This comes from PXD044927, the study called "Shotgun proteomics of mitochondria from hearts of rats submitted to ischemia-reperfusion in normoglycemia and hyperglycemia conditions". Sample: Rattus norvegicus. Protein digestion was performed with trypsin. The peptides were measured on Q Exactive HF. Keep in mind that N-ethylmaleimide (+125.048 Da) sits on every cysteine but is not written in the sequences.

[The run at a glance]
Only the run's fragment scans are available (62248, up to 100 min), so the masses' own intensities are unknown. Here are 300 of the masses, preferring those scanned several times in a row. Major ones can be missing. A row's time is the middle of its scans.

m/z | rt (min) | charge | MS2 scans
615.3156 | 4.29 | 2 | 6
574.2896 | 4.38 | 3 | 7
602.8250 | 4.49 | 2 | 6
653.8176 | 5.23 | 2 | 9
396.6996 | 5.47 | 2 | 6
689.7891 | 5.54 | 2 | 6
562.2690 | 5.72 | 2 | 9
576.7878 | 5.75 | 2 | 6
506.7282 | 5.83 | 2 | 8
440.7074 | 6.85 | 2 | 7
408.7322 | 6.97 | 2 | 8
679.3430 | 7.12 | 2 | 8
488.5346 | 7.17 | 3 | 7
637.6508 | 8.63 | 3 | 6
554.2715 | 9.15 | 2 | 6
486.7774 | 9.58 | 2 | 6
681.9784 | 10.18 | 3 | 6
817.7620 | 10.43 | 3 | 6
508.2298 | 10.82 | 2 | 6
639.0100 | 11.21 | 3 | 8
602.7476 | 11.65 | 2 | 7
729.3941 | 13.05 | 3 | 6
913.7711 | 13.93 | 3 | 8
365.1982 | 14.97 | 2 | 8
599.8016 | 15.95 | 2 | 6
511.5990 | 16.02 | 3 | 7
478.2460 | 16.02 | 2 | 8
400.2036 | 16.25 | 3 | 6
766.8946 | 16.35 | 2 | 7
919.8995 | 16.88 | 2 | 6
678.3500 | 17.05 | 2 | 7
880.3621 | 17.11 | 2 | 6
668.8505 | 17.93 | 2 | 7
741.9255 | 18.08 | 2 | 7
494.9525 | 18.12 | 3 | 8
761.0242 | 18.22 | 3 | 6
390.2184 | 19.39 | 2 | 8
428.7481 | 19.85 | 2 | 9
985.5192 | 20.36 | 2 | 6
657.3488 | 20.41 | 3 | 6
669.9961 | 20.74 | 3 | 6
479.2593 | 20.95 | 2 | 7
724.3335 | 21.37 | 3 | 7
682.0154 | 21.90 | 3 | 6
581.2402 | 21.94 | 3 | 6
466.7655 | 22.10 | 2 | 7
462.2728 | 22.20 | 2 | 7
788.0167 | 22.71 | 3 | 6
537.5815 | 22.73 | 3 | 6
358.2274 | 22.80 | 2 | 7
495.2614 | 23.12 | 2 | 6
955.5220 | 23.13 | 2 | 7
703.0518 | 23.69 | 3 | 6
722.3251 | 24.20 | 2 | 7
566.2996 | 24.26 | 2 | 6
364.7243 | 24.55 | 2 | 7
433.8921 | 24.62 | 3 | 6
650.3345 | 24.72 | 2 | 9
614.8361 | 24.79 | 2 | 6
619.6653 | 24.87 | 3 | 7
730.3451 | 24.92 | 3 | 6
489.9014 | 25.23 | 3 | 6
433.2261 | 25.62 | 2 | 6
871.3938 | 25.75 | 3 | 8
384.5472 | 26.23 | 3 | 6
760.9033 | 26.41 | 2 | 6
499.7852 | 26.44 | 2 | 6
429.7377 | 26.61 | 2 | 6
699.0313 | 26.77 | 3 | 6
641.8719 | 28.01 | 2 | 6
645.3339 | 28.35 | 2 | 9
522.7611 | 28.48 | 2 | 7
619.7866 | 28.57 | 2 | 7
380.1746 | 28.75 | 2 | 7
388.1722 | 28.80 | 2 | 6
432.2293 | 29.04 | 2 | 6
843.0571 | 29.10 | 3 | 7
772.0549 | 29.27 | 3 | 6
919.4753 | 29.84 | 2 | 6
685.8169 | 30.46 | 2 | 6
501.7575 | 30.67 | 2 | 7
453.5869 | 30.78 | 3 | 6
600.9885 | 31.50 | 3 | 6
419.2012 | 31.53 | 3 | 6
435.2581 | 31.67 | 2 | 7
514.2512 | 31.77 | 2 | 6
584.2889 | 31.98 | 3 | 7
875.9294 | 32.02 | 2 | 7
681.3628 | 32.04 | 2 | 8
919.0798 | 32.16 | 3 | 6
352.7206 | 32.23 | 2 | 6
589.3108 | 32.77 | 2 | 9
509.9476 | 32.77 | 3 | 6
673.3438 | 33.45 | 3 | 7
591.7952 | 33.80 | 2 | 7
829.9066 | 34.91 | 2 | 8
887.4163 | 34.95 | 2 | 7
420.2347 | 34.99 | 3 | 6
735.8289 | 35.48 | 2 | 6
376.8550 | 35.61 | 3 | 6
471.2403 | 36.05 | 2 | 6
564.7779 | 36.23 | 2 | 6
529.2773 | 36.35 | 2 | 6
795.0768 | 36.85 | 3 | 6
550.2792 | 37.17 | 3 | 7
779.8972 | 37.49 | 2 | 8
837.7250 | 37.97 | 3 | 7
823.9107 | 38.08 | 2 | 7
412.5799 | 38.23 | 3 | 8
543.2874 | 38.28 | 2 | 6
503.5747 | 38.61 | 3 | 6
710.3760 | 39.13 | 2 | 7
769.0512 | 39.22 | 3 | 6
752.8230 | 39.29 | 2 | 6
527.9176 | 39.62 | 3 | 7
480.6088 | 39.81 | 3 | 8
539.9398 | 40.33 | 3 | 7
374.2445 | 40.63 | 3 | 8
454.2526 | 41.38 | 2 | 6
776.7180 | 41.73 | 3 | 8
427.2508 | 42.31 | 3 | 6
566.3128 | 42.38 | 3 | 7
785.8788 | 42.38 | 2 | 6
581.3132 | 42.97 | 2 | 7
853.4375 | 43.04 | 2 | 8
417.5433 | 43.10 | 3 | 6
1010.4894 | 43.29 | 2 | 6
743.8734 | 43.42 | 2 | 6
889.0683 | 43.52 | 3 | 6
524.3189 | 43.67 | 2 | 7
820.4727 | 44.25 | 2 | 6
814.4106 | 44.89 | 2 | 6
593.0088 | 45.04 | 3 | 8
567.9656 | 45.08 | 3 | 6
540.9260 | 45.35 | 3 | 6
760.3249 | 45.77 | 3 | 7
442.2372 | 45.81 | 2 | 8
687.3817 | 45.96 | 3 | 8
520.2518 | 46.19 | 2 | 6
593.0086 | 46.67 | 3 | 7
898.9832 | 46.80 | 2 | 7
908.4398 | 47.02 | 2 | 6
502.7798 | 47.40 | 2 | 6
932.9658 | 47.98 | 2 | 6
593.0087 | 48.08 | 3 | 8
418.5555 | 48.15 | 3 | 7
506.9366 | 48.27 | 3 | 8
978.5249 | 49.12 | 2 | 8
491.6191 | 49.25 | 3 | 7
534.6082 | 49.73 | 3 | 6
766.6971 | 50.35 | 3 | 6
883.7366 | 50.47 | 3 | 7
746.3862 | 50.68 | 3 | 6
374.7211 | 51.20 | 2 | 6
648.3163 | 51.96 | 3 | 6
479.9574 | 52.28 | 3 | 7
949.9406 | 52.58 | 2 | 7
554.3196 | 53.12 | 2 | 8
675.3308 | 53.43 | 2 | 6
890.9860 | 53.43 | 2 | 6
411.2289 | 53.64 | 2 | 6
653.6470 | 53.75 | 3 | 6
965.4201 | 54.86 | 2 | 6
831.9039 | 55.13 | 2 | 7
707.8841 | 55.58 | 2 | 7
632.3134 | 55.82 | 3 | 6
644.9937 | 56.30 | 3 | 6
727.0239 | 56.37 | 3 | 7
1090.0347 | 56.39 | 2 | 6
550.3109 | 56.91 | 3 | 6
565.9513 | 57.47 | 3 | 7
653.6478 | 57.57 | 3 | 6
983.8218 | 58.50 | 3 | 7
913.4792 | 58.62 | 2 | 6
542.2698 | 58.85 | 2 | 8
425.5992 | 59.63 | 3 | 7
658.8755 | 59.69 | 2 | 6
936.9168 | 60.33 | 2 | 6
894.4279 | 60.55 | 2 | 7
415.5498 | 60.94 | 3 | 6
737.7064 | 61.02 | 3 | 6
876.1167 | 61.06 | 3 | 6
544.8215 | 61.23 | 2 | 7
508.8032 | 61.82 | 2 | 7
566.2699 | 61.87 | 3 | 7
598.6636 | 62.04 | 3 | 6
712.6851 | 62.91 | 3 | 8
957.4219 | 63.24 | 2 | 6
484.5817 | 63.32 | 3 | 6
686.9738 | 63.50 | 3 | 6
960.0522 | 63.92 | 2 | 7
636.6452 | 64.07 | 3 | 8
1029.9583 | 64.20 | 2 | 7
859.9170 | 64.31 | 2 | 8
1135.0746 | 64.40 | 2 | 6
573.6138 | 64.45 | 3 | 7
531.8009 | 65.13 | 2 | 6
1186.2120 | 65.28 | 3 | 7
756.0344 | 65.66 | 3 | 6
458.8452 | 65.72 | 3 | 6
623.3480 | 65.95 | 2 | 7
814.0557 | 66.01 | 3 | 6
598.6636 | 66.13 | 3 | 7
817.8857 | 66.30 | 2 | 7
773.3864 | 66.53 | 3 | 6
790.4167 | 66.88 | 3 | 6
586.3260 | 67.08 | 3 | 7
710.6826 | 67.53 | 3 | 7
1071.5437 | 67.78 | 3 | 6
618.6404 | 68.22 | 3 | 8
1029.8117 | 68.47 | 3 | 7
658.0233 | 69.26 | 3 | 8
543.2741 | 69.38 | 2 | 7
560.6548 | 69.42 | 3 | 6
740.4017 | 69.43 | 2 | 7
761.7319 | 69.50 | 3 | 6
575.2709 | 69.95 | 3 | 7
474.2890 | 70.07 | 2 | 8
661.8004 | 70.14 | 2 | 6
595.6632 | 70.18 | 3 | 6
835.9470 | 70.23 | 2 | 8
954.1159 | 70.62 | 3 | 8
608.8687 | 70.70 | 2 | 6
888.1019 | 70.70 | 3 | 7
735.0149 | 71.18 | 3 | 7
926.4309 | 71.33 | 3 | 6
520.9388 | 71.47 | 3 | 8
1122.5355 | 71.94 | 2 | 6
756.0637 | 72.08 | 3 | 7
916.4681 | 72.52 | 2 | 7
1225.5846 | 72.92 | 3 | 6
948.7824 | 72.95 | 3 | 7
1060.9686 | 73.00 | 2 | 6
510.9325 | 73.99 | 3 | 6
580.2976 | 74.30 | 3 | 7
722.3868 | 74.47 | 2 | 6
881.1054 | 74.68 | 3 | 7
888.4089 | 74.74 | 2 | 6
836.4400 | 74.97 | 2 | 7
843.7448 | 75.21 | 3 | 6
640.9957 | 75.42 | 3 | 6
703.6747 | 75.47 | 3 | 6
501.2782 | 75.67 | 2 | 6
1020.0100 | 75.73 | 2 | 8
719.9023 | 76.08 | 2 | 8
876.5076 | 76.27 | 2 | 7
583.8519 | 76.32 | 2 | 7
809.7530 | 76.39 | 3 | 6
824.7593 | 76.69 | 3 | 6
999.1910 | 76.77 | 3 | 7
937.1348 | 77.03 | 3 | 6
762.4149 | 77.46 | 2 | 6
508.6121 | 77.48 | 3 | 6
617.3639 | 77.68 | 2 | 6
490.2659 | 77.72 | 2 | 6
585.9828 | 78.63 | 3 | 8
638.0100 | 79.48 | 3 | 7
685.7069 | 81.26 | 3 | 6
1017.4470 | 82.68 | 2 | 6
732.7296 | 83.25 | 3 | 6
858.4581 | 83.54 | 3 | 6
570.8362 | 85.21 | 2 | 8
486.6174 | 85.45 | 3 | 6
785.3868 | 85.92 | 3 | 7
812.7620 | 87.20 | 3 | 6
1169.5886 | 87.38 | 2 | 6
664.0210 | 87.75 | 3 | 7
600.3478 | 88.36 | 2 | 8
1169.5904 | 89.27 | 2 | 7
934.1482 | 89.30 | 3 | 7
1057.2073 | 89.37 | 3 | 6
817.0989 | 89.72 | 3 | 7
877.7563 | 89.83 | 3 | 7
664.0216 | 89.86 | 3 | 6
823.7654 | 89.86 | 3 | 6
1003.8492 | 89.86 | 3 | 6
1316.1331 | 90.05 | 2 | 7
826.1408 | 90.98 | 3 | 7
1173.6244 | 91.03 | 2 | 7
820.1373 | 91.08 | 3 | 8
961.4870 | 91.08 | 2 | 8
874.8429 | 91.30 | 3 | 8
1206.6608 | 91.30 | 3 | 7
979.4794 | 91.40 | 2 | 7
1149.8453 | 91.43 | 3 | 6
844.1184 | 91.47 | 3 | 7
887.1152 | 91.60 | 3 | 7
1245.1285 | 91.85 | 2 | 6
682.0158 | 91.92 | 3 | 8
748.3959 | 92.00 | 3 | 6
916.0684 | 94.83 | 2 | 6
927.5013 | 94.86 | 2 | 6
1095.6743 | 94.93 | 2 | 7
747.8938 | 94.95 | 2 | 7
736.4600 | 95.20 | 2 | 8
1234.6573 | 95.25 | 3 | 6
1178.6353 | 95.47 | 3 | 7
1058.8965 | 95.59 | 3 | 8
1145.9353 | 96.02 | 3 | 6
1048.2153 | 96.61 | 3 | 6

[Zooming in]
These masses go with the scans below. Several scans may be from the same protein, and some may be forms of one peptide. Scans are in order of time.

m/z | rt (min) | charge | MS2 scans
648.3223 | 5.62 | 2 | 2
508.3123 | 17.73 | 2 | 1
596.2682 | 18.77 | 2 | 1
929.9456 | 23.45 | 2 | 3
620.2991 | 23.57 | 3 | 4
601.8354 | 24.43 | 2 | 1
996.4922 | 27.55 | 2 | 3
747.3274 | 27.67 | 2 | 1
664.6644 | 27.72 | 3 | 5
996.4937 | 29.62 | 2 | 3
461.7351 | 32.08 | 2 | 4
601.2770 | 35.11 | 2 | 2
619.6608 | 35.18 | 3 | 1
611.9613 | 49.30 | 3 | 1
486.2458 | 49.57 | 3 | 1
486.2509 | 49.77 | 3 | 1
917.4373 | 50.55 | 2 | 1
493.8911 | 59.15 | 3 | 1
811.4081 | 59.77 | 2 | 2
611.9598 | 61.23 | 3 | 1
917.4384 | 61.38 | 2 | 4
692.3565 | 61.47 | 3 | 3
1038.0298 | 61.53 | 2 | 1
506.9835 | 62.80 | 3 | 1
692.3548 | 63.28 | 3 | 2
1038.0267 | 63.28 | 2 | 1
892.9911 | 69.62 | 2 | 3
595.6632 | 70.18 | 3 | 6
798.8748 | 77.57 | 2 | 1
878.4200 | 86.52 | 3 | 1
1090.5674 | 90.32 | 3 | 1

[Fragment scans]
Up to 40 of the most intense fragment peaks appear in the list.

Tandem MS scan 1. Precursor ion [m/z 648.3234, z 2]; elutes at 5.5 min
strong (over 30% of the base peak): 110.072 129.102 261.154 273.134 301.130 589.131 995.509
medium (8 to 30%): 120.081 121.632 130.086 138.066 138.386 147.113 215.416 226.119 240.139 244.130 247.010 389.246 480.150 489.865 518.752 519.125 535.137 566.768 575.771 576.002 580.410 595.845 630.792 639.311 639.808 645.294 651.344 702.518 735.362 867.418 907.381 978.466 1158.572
Proposed sequence: HYKTDFDKNK (prob. 0.99)
Assignments: {"147.113": "y1 +K", "261.154": "y2 +N", "389.246": "y3 +K", "651.344": "y5 +FD", "867.418": "y7 +TD", "995.509": "y8 +K", "1158.572": "y9 +Y", "301.130": "b2 +HY", "645.294": "b5 +KTD", "907.381": "b7 +FD", "129.102": "y1-H2O", "130.086": "y1-NH3", "244.130": "y2-NH3", "978.466": "y8-NH3", "273.134": "a2", "639.311": "p-H2O++", "639.808": "p-NH3++", "110.072": "imm(H)", "120.081": "imm(F)"}

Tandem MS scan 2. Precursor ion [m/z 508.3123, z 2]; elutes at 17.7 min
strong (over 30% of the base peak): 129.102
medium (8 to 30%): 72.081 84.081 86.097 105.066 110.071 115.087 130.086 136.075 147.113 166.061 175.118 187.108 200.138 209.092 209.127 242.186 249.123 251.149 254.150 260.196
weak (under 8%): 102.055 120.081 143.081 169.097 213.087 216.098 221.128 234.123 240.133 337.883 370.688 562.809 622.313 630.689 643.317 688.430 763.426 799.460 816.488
Proposed sequence: AKQILDTVK (prob. 0.90)
Assignments: {"147.113": "y1 +K", "688.430": "y6", "816.488": "y7 +Q", "200.138": "b2 +AK", "129.102": "y1-H2O", "130.086": "y1-NH3", "799.460": "y7-NH3", "72.081": "imm(V)", "84.081": "imm(K-NH3)", "86.097": "imm(L/I)"}

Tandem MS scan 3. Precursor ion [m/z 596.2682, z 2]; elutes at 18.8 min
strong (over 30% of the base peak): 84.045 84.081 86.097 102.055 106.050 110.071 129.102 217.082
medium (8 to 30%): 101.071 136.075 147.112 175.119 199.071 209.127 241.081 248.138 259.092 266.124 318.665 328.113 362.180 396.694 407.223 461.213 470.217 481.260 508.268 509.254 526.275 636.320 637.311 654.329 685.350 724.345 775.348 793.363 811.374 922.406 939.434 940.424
Proposed sequence: QFLHQSSEES (prob. 0.90)
Assignments: {"106.050": "y1 +S", "526.275": "b4", "654.329": "b5 +Q", "217.082": "y2-H2O", "508.268": "b4-H2O", "509.254": "b4-NH3", "636.320": "b5-H2O", "637.311": "b5-NH3", "318.665": "b5-H2O++", "724.345": "b6-NH3", "362.180": "b6-H2O++", "811.374": "b7-NH3", "939.434": "b8-H2O", "940.424": "b8-NH3", "470.217": "b8-H2O++", "101.071": "a1", "248.138": "a2", "241.081": "internal EE-H2O", "259.092": "internal EE", "266.124": "internal HQ", "84.045": "imm(E-H2O)", "86.097": "imm(L/I)", "102.055": "imm(E)", "110.071": "imm(H)"}

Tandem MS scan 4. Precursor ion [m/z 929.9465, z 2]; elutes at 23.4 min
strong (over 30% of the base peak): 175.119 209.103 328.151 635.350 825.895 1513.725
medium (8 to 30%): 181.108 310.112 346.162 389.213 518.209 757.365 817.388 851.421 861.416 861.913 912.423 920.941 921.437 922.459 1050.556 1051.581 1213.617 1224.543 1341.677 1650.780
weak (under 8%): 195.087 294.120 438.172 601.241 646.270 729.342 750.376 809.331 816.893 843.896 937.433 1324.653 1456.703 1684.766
Proposed sequence: HAHGDQYKATDFVVDR (prob. 0.99)
Assignments: {"175.119": "y1 +R", "389.213": "y3 +VD", "635.350": "y5 +FV", "750.376": "y6 +D", "851.421": "y7 +T", "922.459": "y8 +A", "1050.556": "y9 +K", "1213.617": "y10 +Y", "1341.677": "y11 +Q", "1456.703": "y12 +D", "1513.725": "y13 +G", "757.365": "y13++", "1650.780": "y14 +H", "825.895": "y14++", "861.416": "y15++ +A", "209.103": "b2 +HA", "346.162": "b3 +H", "518.209": "b5 +GD", "646.270": "b6 +Q", "809.331": "b7 +Y", "937.433": "b8 +K", "1224.543": "b11 +ATD", "1684.766": "b15", "1324.653": "y11-NH3", "816.893": "y14-H2O++", "817.388": "y14-NH3++", "328.151": "b3-H2O", "181.108": "a2", "920.941": "p-H2O++", "921.437": "p-NH3++", "195.087": "internal HG", "310.112": "internal HGD", "438.172": "internal HGDQ", "861.913": "y15++ isotope"}

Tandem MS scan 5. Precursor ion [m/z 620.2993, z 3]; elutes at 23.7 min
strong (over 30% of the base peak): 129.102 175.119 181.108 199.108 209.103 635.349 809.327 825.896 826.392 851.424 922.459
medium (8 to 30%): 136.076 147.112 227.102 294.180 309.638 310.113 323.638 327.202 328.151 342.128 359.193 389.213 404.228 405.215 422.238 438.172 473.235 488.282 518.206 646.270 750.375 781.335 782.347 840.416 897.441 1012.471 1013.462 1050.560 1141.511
Same neutral mass as scan 4, in a different charge state and at about the same time. Shared peaks include scan 4's y1, y3, y5, y6, y7, y8, y9 and y14++.
Proposed sequence: HAHGDQYKATDFVVDR (prob. 0.99)
Assignments: {"175.119": "y1 +R", "389.213": "y3 +VD", "488.282": "y4 +V", "635.349": "y5 +F", "750.375": "y6 +D", "851.424": "y7 +T", "922.459": "y8 +A", "1050.560": "y9 +K", "825.896": "y14++", "209.103": "b2 +HA", "518.206": "b5 +HGD", "646.270": "b6 +Q", "323.638": "b6++", "809.327": "b7 +Y", "328.151": "b3-H2O", "181.108": "a2", "781.335": "a7", "310.113": "internal HGD", "438.172": "internal HGDQ", "136.076": "imm(Y)", "826.392": "y14++ isotope"}

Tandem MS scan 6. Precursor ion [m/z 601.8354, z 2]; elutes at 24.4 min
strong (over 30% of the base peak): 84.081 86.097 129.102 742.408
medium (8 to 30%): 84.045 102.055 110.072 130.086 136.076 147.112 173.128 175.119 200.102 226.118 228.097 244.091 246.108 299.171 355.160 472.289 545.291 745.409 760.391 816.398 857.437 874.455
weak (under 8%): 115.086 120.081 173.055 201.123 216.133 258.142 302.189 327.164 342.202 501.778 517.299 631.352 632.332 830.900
Proposed sequence: LSKEIDQLEK (prob. 0.99)
Assignments: {"147.112": "y1 +K", "517.299": "y4 +QLE", "632.332": "y5 +D", "745.409": "y6 +I", "874.455": "y7 +E", "501.778": "y8++ +K", "545.291": "y9++ +S", "201.123": "b2 +LS", "129.102": "y1-H2O", "130.086": "y1-NH3", "258.142": "y2-H2O", "857.437": "y7-NH3", "173.128": "a2", "84.045": "imm(E-H2O)", "84.081": "imm(K-NH3)", "86.097": "imm(L/I)", "102.055": "imm(E)"}

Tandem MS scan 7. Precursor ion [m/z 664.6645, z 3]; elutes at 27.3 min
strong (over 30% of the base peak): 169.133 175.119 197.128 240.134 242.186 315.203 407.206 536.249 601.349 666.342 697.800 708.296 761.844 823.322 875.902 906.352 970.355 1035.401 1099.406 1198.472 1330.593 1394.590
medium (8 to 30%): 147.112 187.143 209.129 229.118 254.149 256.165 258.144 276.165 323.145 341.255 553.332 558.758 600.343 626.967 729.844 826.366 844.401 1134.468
Proposed sequence: IKVEKPVVEM[+15.9949]DGDEMTR (prob. 0.99)
Assignments: {"175.119": "y1 +R", "276.165": "y2 +T", "407.206": "y3 +M", "536.249": "y4 +E", "708.296": "y6 +GD", "823.322": "y7 +D", "970.355": "y8 +M[+15.9949]", "1099.406": "y9 +E", "1198.472": "y10 +V", "1394.590": "y12 +PV", "697.800": "y12++", "761.844": "y13++ +K", "826.366": "y14++ +E", "875.902": "y15++ +V", "626.967": "y16+++ +K", "242.186": "b2 +IK", "341.255": "b3 +V", "1035.401": "y9-CH4SO", "1134.468": "y10-CH4SO", "1330.593": "y12-CH4SO", "729.844": "y13-CH4SO++", "169.133": "internal PV-CO", "197.128": "internal PV", "229.118": "internal VE", "240.134": "internal EK-H2O", "258.144": "internal EK"}

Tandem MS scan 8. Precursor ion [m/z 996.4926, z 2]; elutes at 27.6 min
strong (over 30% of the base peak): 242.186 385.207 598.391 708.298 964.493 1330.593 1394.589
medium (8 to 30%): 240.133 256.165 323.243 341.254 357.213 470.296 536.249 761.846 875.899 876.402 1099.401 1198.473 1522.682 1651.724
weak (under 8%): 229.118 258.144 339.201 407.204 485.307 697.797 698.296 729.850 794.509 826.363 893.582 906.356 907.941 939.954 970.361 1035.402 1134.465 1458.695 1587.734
The same neutral mass as scan 7, at another charge and at about the same time. Recurring here: scan 7's y8, y9, y10, y12, y12++, y13++, y14++ and y15++.
Proposed sequence: IKVEKPVVEM[+15.9949]DGDEMTR (prob. 0.99)
Assignments: {"407.204": "y3 +MTR", "536.249": "y4 +E", "708.298": "y6 +GD", "970.361": "y8 +M[+15.9949]D", "1099.401": "y9 +E", "1198.473": "y10 +V", "1394.589": "y12 +PV", "697.797": "y12++", "1522.682": "y13 +K", "761.846": "y13++", "1651.724": "y14 +E", "826.363": "y14++", "875.899": "y15++ +V", "939.954": "y16++ +K", "242.186": "b2 +IK", "341.254": "b3 +V", "470.296": "b4 +E", "598.391": "b5 +K", "794.509": "b7 +PV", "893.582": "b8 +V", "906.356": "y8-CH4SO", "1035.402": "y9-CH4SO", "1134.465": "y10-CH4SO", "1330.593": "y12-CH4SO", "1458.695": "y13-CH4SO", "729.850": "y13-CH4SO++", "1587.734": "y14-CH4SO", "323.243": "b3-H2O", "964.493": "p-CH4SO++", "229.118": "internal VE", "240.133": "internal EK-H2O", "258.144": "internal EK", "339.201": "internal KVE-H2O", "357.213": "internal KVE", "485.307": "internal KVEK", "698.296": "y12++ isotope", "876.402": "y15++ isotope"}

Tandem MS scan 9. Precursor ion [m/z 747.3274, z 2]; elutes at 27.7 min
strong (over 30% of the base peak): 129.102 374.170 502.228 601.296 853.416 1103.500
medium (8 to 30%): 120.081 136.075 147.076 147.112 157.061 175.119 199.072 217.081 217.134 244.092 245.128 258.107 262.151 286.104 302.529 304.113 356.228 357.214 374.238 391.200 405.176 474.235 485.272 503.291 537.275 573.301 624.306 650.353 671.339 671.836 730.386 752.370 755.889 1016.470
Proposed sequence: SSSESYTQSFQSR (prob. 0.99)
Assignments: {"175.119": "y1 +R", "262.151": "y2 +S", "537.275": "y4 +FQ", "624.306": "y5 +S", "752.370": "y6 +Q", "853.416": "y7 +T", "1016.470": "y8 +Y", "1103.500": "y9 +S", "245.128": "y2-NH3", "157.061": "b2-H2O", "244.092": "b3-H2O", "147.076": "a2", "286.104": "internal SSE-H2O", "304.113": "internal SSE", "120.081": "imm(F)", "136.075": "imm(Y)"}

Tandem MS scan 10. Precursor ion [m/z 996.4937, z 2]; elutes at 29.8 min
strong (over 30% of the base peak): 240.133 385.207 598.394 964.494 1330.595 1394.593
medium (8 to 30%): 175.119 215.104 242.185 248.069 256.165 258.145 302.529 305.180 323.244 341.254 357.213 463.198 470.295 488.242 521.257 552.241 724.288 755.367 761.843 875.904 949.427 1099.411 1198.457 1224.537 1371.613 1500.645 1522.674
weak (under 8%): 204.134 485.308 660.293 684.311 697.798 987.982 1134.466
The same neutral mass as scan 7, at another charge, but 2 min later. A modification may sit on another residue here, which would move the fragments between the two sites. The peaks in common include scan 7's b3, y1, y9, y10, y12, y12++, y13++ and y15++.
Proposed sequence: IKVEKPVVEMDGDEM[+15.9949]TR (prob. 0.99)
Assignments: {"175.119": "y1 +R", "552.241": "y4 +EM[+15.9949]T", "724.288": "y6 +GD", "1099.411": "y9 +EMD", "1198.457": "y10 +V", "1394.593": "y12 +PV", "697.798": "y12++", "1522.674": "y13 +K", "761.843": "y13++", "875.904": "y15++ +VE", "242.185": "b2 +IK", "341.254": "b3 +V", "470.295": "b4 +E", "598.394": "b5 +K", "488.242": "y4-CH4SO", "660.293": "y6-CH4SO", "1134.466": "y10-CH4SO", "1330.595": "y12-CH4SO", "323.244": "b3-H2O", "964.494": "p-CH4SO++", "987.982": "p-NH3++", "240.133": "internal EK-H2O", "258.145": "internal EK", "357.213": "internal KVE", "485.308": "internal KVEK"}

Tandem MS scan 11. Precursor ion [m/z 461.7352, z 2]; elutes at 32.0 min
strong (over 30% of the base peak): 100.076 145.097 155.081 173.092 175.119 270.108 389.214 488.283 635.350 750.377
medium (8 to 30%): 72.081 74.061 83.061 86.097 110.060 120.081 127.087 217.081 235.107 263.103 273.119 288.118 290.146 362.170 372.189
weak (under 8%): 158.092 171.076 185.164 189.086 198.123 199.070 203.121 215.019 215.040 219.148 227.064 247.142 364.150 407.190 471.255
Relative to scan 5, the neutral mass is about 936.42 Da lighter. The peaks in common include scan 5's y1, y3, y4, y5 and y6.
Proposed sequence: ATDFVVDR (prob. 0.99)
Assignments: {"175.119": "y1 +R", "290.146": "y2 +D", "389.214": "y3 +V", "488.283": "y4 +V", "635.350": "y5 +F", "750.377": "y6 +D", "173.092": "b2 +AT", "288.118": "b3 +D", "158.092": "y1-NH3", "273.119": "y2-NH3", "372.189": "y3-NH3", "471.255": "y4-NH3", "155.081": "b2-H2O", "270.108": "b3-H2O", "145.097": "a2", "189.086": "internal TD-CO", "199.070": "internal TD-H2O", "217.081": "internal TD", "219.148": "internal FV-CO", "235.107": "internal DF-CO", "247.142": "internal FV", "263.103": "internal DF", "362.170": "internal DFV", "364.150": "internal TDF", "72.081": "imm(V)", "74.061": "imm(T)", "120.081": "imm(F)"}

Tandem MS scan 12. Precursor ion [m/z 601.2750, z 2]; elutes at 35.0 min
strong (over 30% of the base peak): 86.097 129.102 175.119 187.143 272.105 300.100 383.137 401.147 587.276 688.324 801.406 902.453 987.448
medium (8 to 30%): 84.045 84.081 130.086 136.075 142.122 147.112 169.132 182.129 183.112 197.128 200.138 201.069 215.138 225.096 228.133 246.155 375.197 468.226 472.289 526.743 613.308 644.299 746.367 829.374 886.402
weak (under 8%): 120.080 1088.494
Proposed sequence: CATITPDEAR (prob. 0.90)
Assignments: {"175.119": "y1 +R", "246.155": "y2 +A", "375.197": "y3 +E", "587.276": "y5 +PD", "688.324": "y6 +T", "801.406": "y7 +I", "902.453": "y8 +T", "300.100": "b2 +CA", "401.147": "b3 +T", "383.137": "b3-H2O", "201.069": "a1", "272.105": "a2", "187.143": "internal TI-CO", "197.128": "internal TI-H2O", "215.138": "internal TI", "84.045": "imm(E-H2O)", "86.097": "imm(L/I)"}

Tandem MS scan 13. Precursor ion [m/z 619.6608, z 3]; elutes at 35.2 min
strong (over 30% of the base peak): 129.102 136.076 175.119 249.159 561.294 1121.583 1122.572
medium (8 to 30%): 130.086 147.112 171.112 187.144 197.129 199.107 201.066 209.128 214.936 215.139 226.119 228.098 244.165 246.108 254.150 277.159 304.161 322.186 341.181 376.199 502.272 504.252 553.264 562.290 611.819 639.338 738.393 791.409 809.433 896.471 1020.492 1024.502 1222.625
Proposed sequence: IYSGTLTPQSAVHNVNR (prob. 0.99)
Assignments: {"175.119": "y1 +R", "502.272": "y4 +NVN", "639.338": "y5 +H", "738.393": "y6 +V", "809.433": "y7 +A", "896.471": "y8 +S", "1121.583": "y10 +PQ", "561.294": "y10++", "1222.625": "y11 +T", "611.819": "y11++", "277.159": "b2 +IY", "504.252": "b5-H2O", "249.159": "a2", "171.112": "internal AV", "187.144": "internal TL-CO", "197.129": "internal TL-H2O", "199.107": "internal TP", "215.139": "internal TL", "226.119": "internal PQ", "228.098": "internal SGT-H2O", "246.108": "internal SGT", "136.076": "imm(Y)"}

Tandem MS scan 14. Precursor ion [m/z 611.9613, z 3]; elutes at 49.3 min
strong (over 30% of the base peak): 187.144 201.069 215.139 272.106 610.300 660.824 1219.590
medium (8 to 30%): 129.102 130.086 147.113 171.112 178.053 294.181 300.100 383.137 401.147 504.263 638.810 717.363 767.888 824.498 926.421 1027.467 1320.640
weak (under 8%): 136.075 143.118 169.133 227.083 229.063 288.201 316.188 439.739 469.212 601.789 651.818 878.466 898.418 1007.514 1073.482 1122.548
Against scan 12, this peptide measures about 632.33 Da heavier. Recurring here: scan 12's b2 and b3. Shifted by that mass: that scan's y2 to 878.466 (y7 here), y3 to 1007.514 (y8 here), y5 to 1219.590 (y10 here), y6 to 1320.640 (y11 here).
Proposed sequence: CATITPDEARVEEFK (prob. 0.99)
Assignments: {"147.113": "y1 +K", "294.181": "y2 +F", "878.466": "y7", "439.739": "y7++", "1007.514": "y8 +E", "504.263": "y8++", "1122.548": "y9 +D", "1219.590": "y10 +P", "610.300": "y10++", "1320.640": "y11 +T", "660.824": "y11++", "717.363": "y12++ +I", "767.888": "y13++ +T", "300.100": "b2 +CA", "401.147": "b3 +T", "129.102": "y1-H2O", "130.086": "y1-NH3", "601.789": "y10-NH3++", "651.818": "y11-H2O++", "383.137": "b3-H2O", "201.069": "a1", "272.106": "a2", "187.144": "internal TI-CO", "215.139": "internal TI", "316.188": "internal TIT"}

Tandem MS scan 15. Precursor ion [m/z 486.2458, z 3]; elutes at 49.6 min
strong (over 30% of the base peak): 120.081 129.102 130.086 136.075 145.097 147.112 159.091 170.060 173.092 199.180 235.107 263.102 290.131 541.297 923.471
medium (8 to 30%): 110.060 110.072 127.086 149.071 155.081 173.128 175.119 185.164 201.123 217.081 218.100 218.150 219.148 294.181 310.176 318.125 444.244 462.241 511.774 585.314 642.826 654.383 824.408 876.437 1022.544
Compared with scan 11, this peptide measures about 534.26 Da heavier. Shared peaks include scan 11's b2. Moved by the same mass: that scan's y2 to 824.408 (y7 here), y3 to 923.471 (y8 here), y4 to 1022.544 (y9 here).
Proposed sequence: ATDFVVDRAGMFK (prob. 0.99)
Assignments: {"147.112": "y1 +K", "294.181": "y2 +F", "824.408": "y7", "923.471": "y8 +V", "462.241": "y8++", "1022.544": "y9 +V", "511.774": "y9++", "585.314": "y10++ +F", "642.826": "y11++ +D", "173.092": "b2 +AT", "129.102": "y1-H2O", "130.086": "y1-NH3", "155.081": "b2-H2O", "145.097": "a2", "217.081": "internal TD", "235.107": "internal DF-CO", "263.102": "internal DF", "120.081": "imm(F)"}

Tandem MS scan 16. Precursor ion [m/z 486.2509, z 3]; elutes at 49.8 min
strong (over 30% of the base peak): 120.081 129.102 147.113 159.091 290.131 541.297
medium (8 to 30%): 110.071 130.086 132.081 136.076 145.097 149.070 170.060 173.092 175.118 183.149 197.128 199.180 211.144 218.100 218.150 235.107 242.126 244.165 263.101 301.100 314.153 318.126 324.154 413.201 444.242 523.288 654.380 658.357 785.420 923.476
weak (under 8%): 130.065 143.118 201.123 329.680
The same precursor as scan 15 and at about the same time. Recurring here: scan 15's b2, y1 and y8.
Proposed sequence: ATDFVVDRAGMFK (prob. 0.90)
Assignments: {"147.113": "y1 +K", "923.476": "y8", "173.092": "b2 +AT", "129.102": "y1-H2O", "130.086": "y1-NH3", "145.097": "a2", "120.081": "imm(F)"}

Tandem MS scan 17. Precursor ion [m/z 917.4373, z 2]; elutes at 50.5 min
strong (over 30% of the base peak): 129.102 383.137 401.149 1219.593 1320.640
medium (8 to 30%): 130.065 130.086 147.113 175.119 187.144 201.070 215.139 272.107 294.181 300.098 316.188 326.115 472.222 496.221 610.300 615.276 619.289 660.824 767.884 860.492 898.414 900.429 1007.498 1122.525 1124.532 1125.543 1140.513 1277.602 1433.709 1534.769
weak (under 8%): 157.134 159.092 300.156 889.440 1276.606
The same neutral mass as scan 14, at another charge. Recurring here: that scan's y2, y8, y9, y10, y10++, y11, y11++ and y13++.
Proposed sequence: CATITPDEARVEEFK (prob. 0.99)
Assignments: {"147.113": "y1 +K", "294.181": "y2 +F", "1007.498": "y8", "1122.525": "y9 +D", "1219.593": "y10 +P", "610.300": "y10++", "1320.640": "y11 +T", "660.824": "y11++", "1433.709": "y12 +I", "1534.769": "y13 +T", "767.884": "y13++", "300.098": "b2 +CA", "401.149": "b3 +T", "615.276": "b5 +IT", "129.102": "y1-H2O", "130.086": "y1-NH3", "383.137": "b3-H2O", "496.221": "b4-H2O", "201.070": "a1", "272.107": "a2", "187.144": "internal TI-CO", "215.139": "internal TI", "316.188": "internal TIT"}

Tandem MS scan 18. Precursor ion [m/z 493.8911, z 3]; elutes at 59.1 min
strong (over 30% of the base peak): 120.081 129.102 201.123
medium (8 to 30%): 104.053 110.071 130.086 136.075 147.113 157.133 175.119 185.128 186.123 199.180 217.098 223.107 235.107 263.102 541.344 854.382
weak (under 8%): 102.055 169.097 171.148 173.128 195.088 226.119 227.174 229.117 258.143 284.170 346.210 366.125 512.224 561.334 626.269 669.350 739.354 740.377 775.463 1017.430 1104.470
Proposed sequence: FDLSYDLNCHK (prob. 0.99)
Assignments: {"147.113": "y1 +K", "284.170": "y2 +H", "512.224": "y3 +C", "626.269": "y4 +N", "739.354": "y5 +L", "1017.430": "y7 +YD", "1104.470": "y8 +S", "263.102": "b2 +FD", "854.382": "b7", "129.102": "y1-H2O", "130.086": "y1-NH3", "235.107": "a2", "173.128": "internal LS-CO", "201.123": "internal LS", "229.117": "internal DL", "366.125": "internal SYD", "110.071": "imm(H)", "120.081": "imm(F)", "136.075": "imm(Y)"}

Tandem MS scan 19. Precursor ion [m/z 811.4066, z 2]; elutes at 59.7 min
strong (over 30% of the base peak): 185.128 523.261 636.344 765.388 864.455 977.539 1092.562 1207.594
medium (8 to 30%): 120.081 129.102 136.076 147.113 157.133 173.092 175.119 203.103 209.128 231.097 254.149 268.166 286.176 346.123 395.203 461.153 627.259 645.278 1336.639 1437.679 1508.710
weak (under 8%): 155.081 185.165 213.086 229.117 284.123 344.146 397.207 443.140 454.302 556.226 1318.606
Proposed sequence: IATEDDLVEIQGYR (prob. 0.99)
Assignments: {"175.119": "y1 +R", "395.203": "y3 +GY", "523.261": "y4 +Q", "636.344": "y5 +I", "765.388": "y6 +E", "864.455": "y7 +V", "977.539": "y8 +L", "1092.562": "y9 +D", "1207.594": "y10 +D", "1336.639": "y11 +E", "1437.679": "y12 +T", "1508.710": "y13 +A", "185.128": "b2 +IA", "286.176": "b3 +T", "645.278": "b6 +EDD", "268.166": "b3-H2O", "397.207": "b4-H2O", "627.259": "b6-H2O", "157.133": "a2", "155.081": "internal AT-H2O", "173.092": "internal AT", "203.103": "internal TE-CO", "213.086": "internal TE-H2O", "229.117": "internal DL", "231.097": "internal TE", "344.146": "internal DDL", "346.123": "internal TED", "461.153": "internal TEDD", "136.076": "imm(Y)"}

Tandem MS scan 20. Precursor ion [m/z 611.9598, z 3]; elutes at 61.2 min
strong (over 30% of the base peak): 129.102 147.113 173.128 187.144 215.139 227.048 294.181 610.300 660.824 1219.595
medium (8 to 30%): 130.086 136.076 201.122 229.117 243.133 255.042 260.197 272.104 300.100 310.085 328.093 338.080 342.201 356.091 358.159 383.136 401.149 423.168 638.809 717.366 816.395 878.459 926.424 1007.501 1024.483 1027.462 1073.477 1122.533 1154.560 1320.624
The same neutral mass as scan 17, in a different charge state, but 11 min later. The peaks in common include that scan's y1, y2, y8, y9, y10, y10++, y11 and y11++.
Proposed sequence: CATITPDEARVEEFK (prob. 0.99)
Assignments: {"147.113": "y1 +K", "294.181": "y2 +F", "1007.501": "y8", "1122.533": "y9 +D", "1219.595": "y10 +P", "610.300": "y10++", "1320.624": "y11 +T", "660.824": "y11++", "717.366": "y12++ +I", "300.100": "b2 +CA", "401.149": "b3 +T", "129.102": "y1-H2O", "130.086": "y1-NH3", "383.136": "b3-H2O", "272.104": "a2", "187.144": "internal TI-CO", "201.122": "internal VE-CO", "215.139": "internal TI", "229.117": "internal VE", "358.159": "internal VEE"}

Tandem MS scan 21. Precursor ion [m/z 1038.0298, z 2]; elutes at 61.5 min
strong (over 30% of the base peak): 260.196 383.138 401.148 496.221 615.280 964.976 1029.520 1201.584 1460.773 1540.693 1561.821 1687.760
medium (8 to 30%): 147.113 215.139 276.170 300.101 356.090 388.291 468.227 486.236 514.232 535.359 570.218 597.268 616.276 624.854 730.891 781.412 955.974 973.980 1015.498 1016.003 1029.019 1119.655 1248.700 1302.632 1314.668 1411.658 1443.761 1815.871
Relative to scan 14, this peptide measures about 241.18 Da heavier. The peaks in common include that scan's b2, b3 and y1. Moved by the same mass, divided by the ion's charge: scan 14's y2 to 535.359 (y4 here), y7 to 1119.655 (y9 here), y8 to 1248.700 (y10 here), y8++ to 624.854 (y10++ here), y10 to 1460.773 (y12 here).
Proposed sequence: CATITPDEARVEEFKLK (prob. 0.99)
Assignments: {"147.113": "y1 +K", "260.196": "y2 +L", "388.291": "y3 +K", "535.359": "y4 +F", "1119.655": "y9", "1248.700": "y10 +E", "624.854": "y10++", "1460.773": "y12 +PD", "730.891": "y12++", "1561.821": "y13 +T", "781.412": "y13++", "300.101": "b2 +CA", "401.148": "b3 +T", "514.232": "b4 +I", "615.280": "b5 +T", "1411.658": "b12", "1540.693": "b13 +E", "1687.760": "b14 +F", "1815.871": "b15 +K", "964.976": "b16++ +L", "383.138": "b3-H2O", "496.221": "b4-H2O", "597.268": "b5-H2O", "955.974": "b16-H2O++", "486.236": "a4", "1029.019": "p-H2O++", "1029.520": "p-NH3++", "215.139": "internal TI", "276.170": "internal FK"}

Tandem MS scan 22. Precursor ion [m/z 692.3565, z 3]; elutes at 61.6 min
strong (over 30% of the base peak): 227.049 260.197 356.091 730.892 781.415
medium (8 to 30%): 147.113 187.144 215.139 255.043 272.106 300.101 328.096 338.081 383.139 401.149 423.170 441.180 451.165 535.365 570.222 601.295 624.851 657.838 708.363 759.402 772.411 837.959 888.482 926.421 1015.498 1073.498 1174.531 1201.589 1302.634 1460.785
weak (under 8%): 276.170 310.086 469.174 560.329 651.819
The same neutral mass as scan 21, at another charge and at about the same time. The peaks in common include scan 21's b3, y1, y2, y4, y10++, y12, y12++ and y13++.
Proposed sequence: CATITPDEARVEEFKLK (prob. 0.99)
Assignments: {"147.113": "y1 +K", "260.197": "y2 +L", "535.365": "y4 +FK", "560.329": "y9++", "624.851": "y10++ +E", "1460.785": "y12 +PD", "730.892": "y12++", "781.415": "y13++ +T", "837.959": "y14++ +I", "888.482": "y15++ +T", "300.101": "b2 +CA", "401.149": "b3 +T", "772.411": "y13-H2O++", "383.139": "b3-H2O", "272.106": "a2", "187.144": "internal TI-CO", "215.139": "internal TI", "276.170": "internal FK"}

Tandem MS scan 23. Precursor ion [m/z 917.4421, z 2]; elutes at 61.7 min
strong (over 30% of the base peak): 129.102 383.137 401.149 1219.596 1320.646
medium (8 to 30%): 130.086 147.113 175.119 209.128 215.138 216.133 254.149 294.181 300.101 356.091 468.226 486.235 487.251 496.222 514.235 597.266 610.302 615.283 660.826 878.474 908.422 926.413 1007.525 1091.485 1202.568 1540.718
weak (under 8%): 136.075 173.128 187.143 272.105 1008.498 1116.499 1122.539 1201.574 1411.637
The same neutral mass as scan 14, in a different charge state, but 12 min later. Shared peaks include that scan's y2, y7, y8, y9, y10, y10++, y11 and y11++.
Proposed sequence: CATITPDEARVEEFK (prob. 0.99)
Assignments: {"147.113": "y1 +K", "294.181": "y2 +F", "878.474": "y7", "1007.525": "y8 +E", "1122.539": "y9 +D", "1219.596": "y10 +P", "610.302": "y10++", "1320.646": "y11 +T", "660.826": "y11++", "300.101": "b2 +CA", "401.149": "b3 +T", "514.235": "b4 +I", "615.283": "b5 +T", "1411.637": "b12", "129.102": "y1-H2O", "130.086": "y1-NH3", "1201.574": "y10-H2O", "1202.568": "y10-NH3", "383.137": "b3-H2O", "496.222": "b4-H2O", "597.266": "b5-H2O", "272.105": "a2", "486.235": "a4", "908.422": "p-H2O++", "187.143": "internal TI-CO", "215.138": "internal TI"}

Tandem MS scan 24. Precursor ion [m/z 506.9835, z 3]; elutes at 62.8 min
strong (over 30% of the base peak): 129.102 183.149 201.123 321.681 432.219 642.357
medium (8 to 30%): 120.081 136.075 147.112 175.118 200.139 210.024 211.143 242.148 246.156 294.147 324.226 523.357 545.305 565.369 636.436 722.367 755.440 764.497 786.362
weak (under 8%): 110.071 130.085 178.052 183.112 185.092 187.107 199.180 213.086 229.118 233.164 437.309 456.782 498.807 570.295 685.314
Proposed sequence: AKPLILQLPIGEAR (prob. 0.99)
Assignments: {"175.118": "y1 +R", "246.156": "y2 +A", "432.219": "y4 +GE", "545.305": "y5 +I", "642.357": "y6 +P", "321.681": "y6++", "755.440": "y7 +L", "200.139": "b2 +AK", "523.357": "b5 +PLI", "636.436": "b6 +L", "764.497": "b7 +Q", "183.112": "b2-NH3", "183.149": "internal PL-CO", "211.143": "internal PL", "242.148": "internal LQ", "324.226": "internal PLI", "437.309": "internal PLIL", "565.369": "internal PLILQ"}

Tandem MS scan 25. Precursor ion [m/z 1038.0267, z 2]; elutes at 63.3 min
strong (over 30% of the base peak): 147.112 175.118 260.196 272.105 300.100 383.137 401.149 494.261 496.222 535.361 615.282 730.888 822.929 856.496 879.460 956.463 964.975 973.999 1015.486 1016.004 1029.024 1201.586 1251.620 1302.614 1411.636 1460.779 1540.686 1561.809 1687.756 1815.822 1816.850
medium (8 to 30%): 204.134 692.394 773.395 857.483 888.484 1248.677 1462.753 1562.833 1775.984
Same precursor as scan 21, but 2 min later. Shared peaks include that scan's b16++, y1, y2, y4, y10, y12, y12++ and y13.
Proposed sequence: CATITPDEARVEEFKLK (prob. 0.99)
Assignments: {"147.112": "y1 +K", "260.196": "y2 +L", "535.361": "y4 +FK", "1248.677": "y10", "1460.779": "y12 +PD", "730.888": "y12++", "1561.809": "y13 +T", "1775.984": "y15 +TI", "888.484": "y15++", "300.100": "b2 +CA", "401.149": "b3 +T", "615.282": "b5 +IT", "1411.636": "b12", "1540.686": "b13 +E", "1687.756": "b14 +F", "1815.822": "b15 +K", "964.975": "b16++ +L", "879.460": "y15-H2O++", "383.137": "b3-H2O", "496.222": "b4-H2O", "956.463": "b16-NH3++", "272.105": "a2", "1029.024": "p-H2O++"}

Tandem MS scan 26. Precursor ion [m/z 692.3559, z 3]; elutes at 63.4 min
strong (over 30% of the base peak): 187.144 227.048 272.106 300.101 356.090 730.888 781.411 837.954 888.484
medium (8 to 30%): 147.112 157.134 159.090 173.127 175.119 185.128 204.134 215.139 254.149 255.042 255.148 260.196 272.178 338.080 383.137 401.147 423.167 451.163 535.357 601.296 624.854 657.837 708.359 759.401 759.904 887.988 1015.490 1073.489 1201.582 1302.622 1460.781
The same neutral mass as scan 21, in a different charge state, but 2 min later. The peaks in common include scan 21's b3, y1, y2, y4, y10++, y12, y12++ and y13++.
Proposed sequence: CATITPDEARVEEFKLK (prob. 0.99)
Assignments: {"147.112": "y1 +K", "260.196": "y2 +L", "535.357": "y4 +FK", "624.854": "y10++", "1460.781": "y12 +PD", "730.888": "y12++", "781.411": "y13++ +T", "837.954": "y14++ +I", "888.484": "y15++ +T", "300.101": "b2 +CA", "401.147": "b3 +T", "383.137": "b3-H2O", "272.106": "a2", "187.144": "internal TI-CO", "215.139": "internal TI"}

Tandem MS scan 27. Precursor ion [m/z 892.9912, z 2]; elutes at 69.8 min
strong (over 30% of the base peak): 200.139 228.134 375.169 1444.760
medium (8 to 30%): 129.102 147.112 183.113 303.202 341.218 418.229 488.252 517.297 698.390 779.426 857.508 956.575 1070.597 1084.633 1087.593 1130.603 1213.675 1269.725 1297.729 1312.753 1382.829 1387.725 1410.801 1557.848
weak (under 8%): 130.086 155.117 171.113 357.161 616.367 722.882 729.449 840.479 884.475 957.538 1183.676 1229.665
Proposed sequence: NILGGTVFREPIICK (prob. 0.99)
Assignments: {"147.112": "y1 +K", "375.169": "y2 +C", "488.252": "y3 +I", "698.390": "y5 +PI", "1130.603": "y8 +FRE", "1229.665": "y9 +V", "1387.725": "y11 +GT", "1444.760": "y12 +G", "722.882": "y12++", "1557.848": "y13 +L", "779.426": "y13++", "228.134": "b2 +NI", "341.218": "b3 +L", "1087.593": "b10", "1297.729": "b12 +PI", "1410.801": "b13 +I", "129.102": "y1-H2O", "130.086": "y1-NH3", "357.161": "y2-H2O", "200.139": "a2", "1269.725": "a12", "884.475": "p-NH3++", "171.113": "internal LG"}

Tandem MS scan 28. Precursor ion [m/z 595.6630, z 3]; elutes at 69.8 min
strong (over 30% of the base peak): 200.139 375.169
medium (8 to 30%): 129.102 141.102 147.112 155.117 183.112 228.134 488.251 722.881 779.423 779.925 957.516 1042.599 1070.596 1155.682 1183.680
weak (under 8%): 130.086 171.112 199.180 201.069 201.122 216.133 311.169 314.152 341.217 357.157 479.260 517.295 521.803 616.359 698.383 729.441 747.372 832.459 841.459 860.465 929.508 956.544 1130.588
Same neutral mass as scan 27, at another charge and at about the same time. Recurring here: that scan's b3, y1, y2, y3, y5, y8, y12++ and y13++.
Proposed sequence: NILGGTVFREPIICK (prob. 0.99)
Assignments: {"147.112": "y1 +K", "375.169": "y2 +C", "488.251": "y3 +I", "698.383": "y5 +PI", "1130.588": "y8 +FRE", "722.881": "y12++", "779.423": "y13++ +L", "228.134": "b2 +NI", "341.217": "b3 +L", "129.102": "y1-H2O", "130.086": "y1-NH3", "357.157": "y2-H2O", "200.139": "a2", "171.112": "internal LG", "183.112": "internal TV-H2O", "201.122": "internal TV", "779.925": "y13++ isotope"}

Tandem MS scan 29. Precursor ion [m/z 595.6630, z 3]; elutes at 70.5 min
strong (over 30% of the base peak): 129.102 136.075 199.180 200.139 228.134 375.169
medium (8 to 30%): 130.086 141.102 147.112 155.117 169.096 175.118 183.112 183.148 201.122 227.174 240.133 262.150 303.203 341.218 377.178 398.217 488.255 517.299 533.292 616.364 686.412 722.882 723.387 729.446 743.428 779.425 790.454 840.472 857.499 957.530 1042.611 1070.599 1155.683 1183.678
The same precursor as scan 28. Shared peaks include scan 28's b2, b3, y1, y2, y3, y12++ and y13++.
Proposed sequence: NILGGTVFREPIICK (prob. 0.90)
Assignments: {"147.112": "y1 +K", "375.169": "y2 +C", "488.255": "y3 +I", "722.882": "y12++", "779.425": "y13++ +L", "228.134": "b2 +NI", "341.218": "b3 +L", "129.102": "y1-H2O", "130.086": "y1-NH3", "200.139": "a2", "723.387": "y12++ isotope"}

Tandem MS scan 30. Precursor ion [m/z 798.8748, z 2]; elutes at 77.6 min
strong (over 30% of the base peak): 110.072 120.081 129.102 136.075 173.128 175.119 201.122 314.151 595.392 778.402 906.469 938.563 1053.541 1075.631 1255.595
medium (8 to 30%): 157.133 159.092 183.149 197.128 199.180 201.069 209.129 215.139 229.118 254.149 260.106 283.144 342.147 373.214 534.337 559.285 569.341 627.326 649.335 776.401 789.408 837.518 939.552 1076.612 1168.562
Proposed sequence: LCSDFQEDIVFR (prob. 0.99)
Assignments: {"175.119": "y1 +R", "534.337": "y4 +IVF", "778.402": "y6 +ED", "906.469": "y7 +Q", "1053.541": "y8 +F", "1168.562": "y9 +D", "1255.595": "y10 +S", "342.147": "b2 +LC", "314.151": "a2", "120.081": "imm(F)"}

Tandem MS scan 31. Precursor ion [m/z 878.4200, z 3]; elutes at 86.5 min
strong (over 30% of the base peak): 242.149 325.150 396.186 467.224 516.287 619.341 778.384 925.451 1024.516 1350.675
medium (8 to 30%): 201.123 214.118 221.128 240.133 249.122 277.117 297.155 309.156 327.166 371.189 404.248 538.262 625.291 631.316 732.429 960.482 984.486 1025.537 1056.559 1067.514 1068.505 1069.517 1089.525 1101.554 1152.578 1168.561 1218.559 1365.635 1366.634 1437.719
Proposed sequence: LQEFQNFEQTFEECISQSAVK picked at isotope +3 (prob. 0.80) / something unlisted (prob. 0.20)
Assignments: {"404.248": "y4", "619.341": "y6 +SQ", "732.429": "y7 +I", "960.482": "y8 +C", "1089.525": "y9 +E", "1218.559": "y10 +E", "1365.635": "y11 +F", "242.149": "b2 +LQ", "371.189": "b3 +E", "1366.634": "y11 isotope"}

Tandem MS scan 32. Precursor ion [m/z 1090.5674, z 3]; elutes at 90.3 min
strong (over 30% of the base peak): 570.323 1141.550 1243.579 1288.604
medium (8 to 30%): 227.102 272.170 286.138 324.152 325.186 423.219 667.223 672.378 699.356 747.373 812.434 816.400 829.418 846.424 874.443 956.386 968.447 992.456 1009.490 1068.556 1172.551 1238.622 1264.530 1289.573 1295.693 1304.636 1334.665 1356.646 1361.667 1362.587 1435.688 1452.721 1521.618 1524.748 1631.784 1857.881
Proposed sequence: ISEAESVLLAGVEIPEPVFFCTIEPPSAAK picked at isotope +1 (prob. 0.90)
Assignments: {"699.356": "y7", "812.434": "y8 +I", "1141.550": "y10 +CT", "1288.604": "y11 +F", "1631.784": "y14 +PVF", "816.400": "y14++", "1857.881": "y16 +PE", "829.418": "b8", "286.138": "internal GVE", "324.152": "internal PEP", "423.219": "internal PEPV"}

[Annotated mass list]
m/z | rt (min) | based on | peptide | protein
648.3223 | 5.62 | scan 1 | HYKTDFDKNK | Idh2
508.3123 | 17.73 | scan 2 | AKQILDTVK | Mfn1
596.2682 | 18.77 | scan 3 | QFLHQSSEES | a variant or close relative of Mfn1
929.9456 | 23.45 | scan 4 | HAHGDQYKATDFVVDR | Idh2
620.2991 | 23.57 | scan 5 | HAHGDQYKATDFVVDR | Idh2
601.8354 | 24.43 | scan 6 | LSKEIDQLEK | Mfn1
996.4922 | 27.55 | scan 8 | IKVEKPVVEM[+15.9949]DGDEMTR | Idh2
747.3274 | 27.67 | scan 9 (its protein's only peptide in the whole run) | SSSESYTQSFQSR | Pi4k2a (rests on one peptide)
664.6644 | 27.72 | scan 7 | IKVEKPVVEM[+15.9949]DGDEMTR | Idh2
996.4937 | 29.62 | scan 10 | IKVEKPVVEMDGDEM[+15.9949]TR | Idh2
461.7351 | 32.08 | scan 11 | ATDFVVDR | Idh2
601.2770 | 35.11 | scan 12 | CATITPDEAR | Idh2
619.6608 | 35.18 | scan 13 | IYSGTLTPQSAVHNVNR | Gfm2
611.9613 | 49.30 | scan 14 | CATITPDEARVEEFK | Idh2
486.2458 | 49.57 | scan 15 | ATDFVVDRAGMFK | Idh2
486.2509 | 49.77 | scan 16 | ATDFVVDRAGMFK | Idh2
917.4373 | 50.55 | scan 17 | CATITPDEARVEEFK | Idh2
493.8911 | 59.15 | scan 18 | FDLSYDLNCHK | Mfn1
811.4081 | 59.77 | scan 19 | IATEDDLVEIQGYR | Mfn1
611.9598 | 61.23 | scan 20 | CATITPDEARVEEFK | Idh2
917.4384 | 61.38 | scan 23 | CATITPDEARVEEFK | Idh2
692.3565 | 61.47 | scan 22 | CATITPDEARVEEFKLK | Idh2
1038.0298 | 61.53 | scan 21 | CATITPDEARVEEFKLK | Idh2
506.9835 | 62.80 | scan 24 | AKPLILQLPIGEAR | Gfm2
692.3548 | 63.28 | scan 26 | CATITPDEARVEEFKLK | Idh2
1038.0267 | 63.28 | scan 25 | CATITPDEARVEEFKLK | Idh2
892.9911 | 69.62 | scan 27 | NILGGTVFREPIICK | Idh2
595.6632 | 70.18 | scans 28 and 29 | NILGGTVFREPIICK | Idh2
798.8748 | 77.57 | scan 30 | LCSDFQEDIVFR | Mfn1
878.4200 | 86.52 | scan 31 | LQEFQNFEQTFEECISQSAVK picked at isotope +3 (uncertain) | Mfn1, if the peptide is right
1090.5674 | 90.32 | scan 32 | ISEAESVLLAGVEIPEPVFFCTIEPPSAAK picked at isotope +1 | Gfm2

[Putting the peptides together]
- Scans 1, 4, 5, 7, 8, 10, 11, 12, 14, 15, 16, 17, 20, 21, 22, 23, 25, 26, 27, 28 and 29: 9 peptides of Isocitrate dehydrogenase [NADP], mitochondrial (Idh2, P56574). These scans cover residues 44-60, 113-129, 141-155, 173-193 and 273-282 of its 452 residues.
- Scans 2, 3, 6, 18, 19 and 30: 6 peptides of Mitofusin-1 (Mfn1, Q8R4Z9) or of its close relatives. Scan 31 may belong here too.
- Scans 13, 24 and 32: 3 peptides of Ribosome-releasing factor 2, mitochondrial (Gfm2, Q5BJP6). These scans cover residues 217-230, 388-404 and 471-500 of its 779 residues.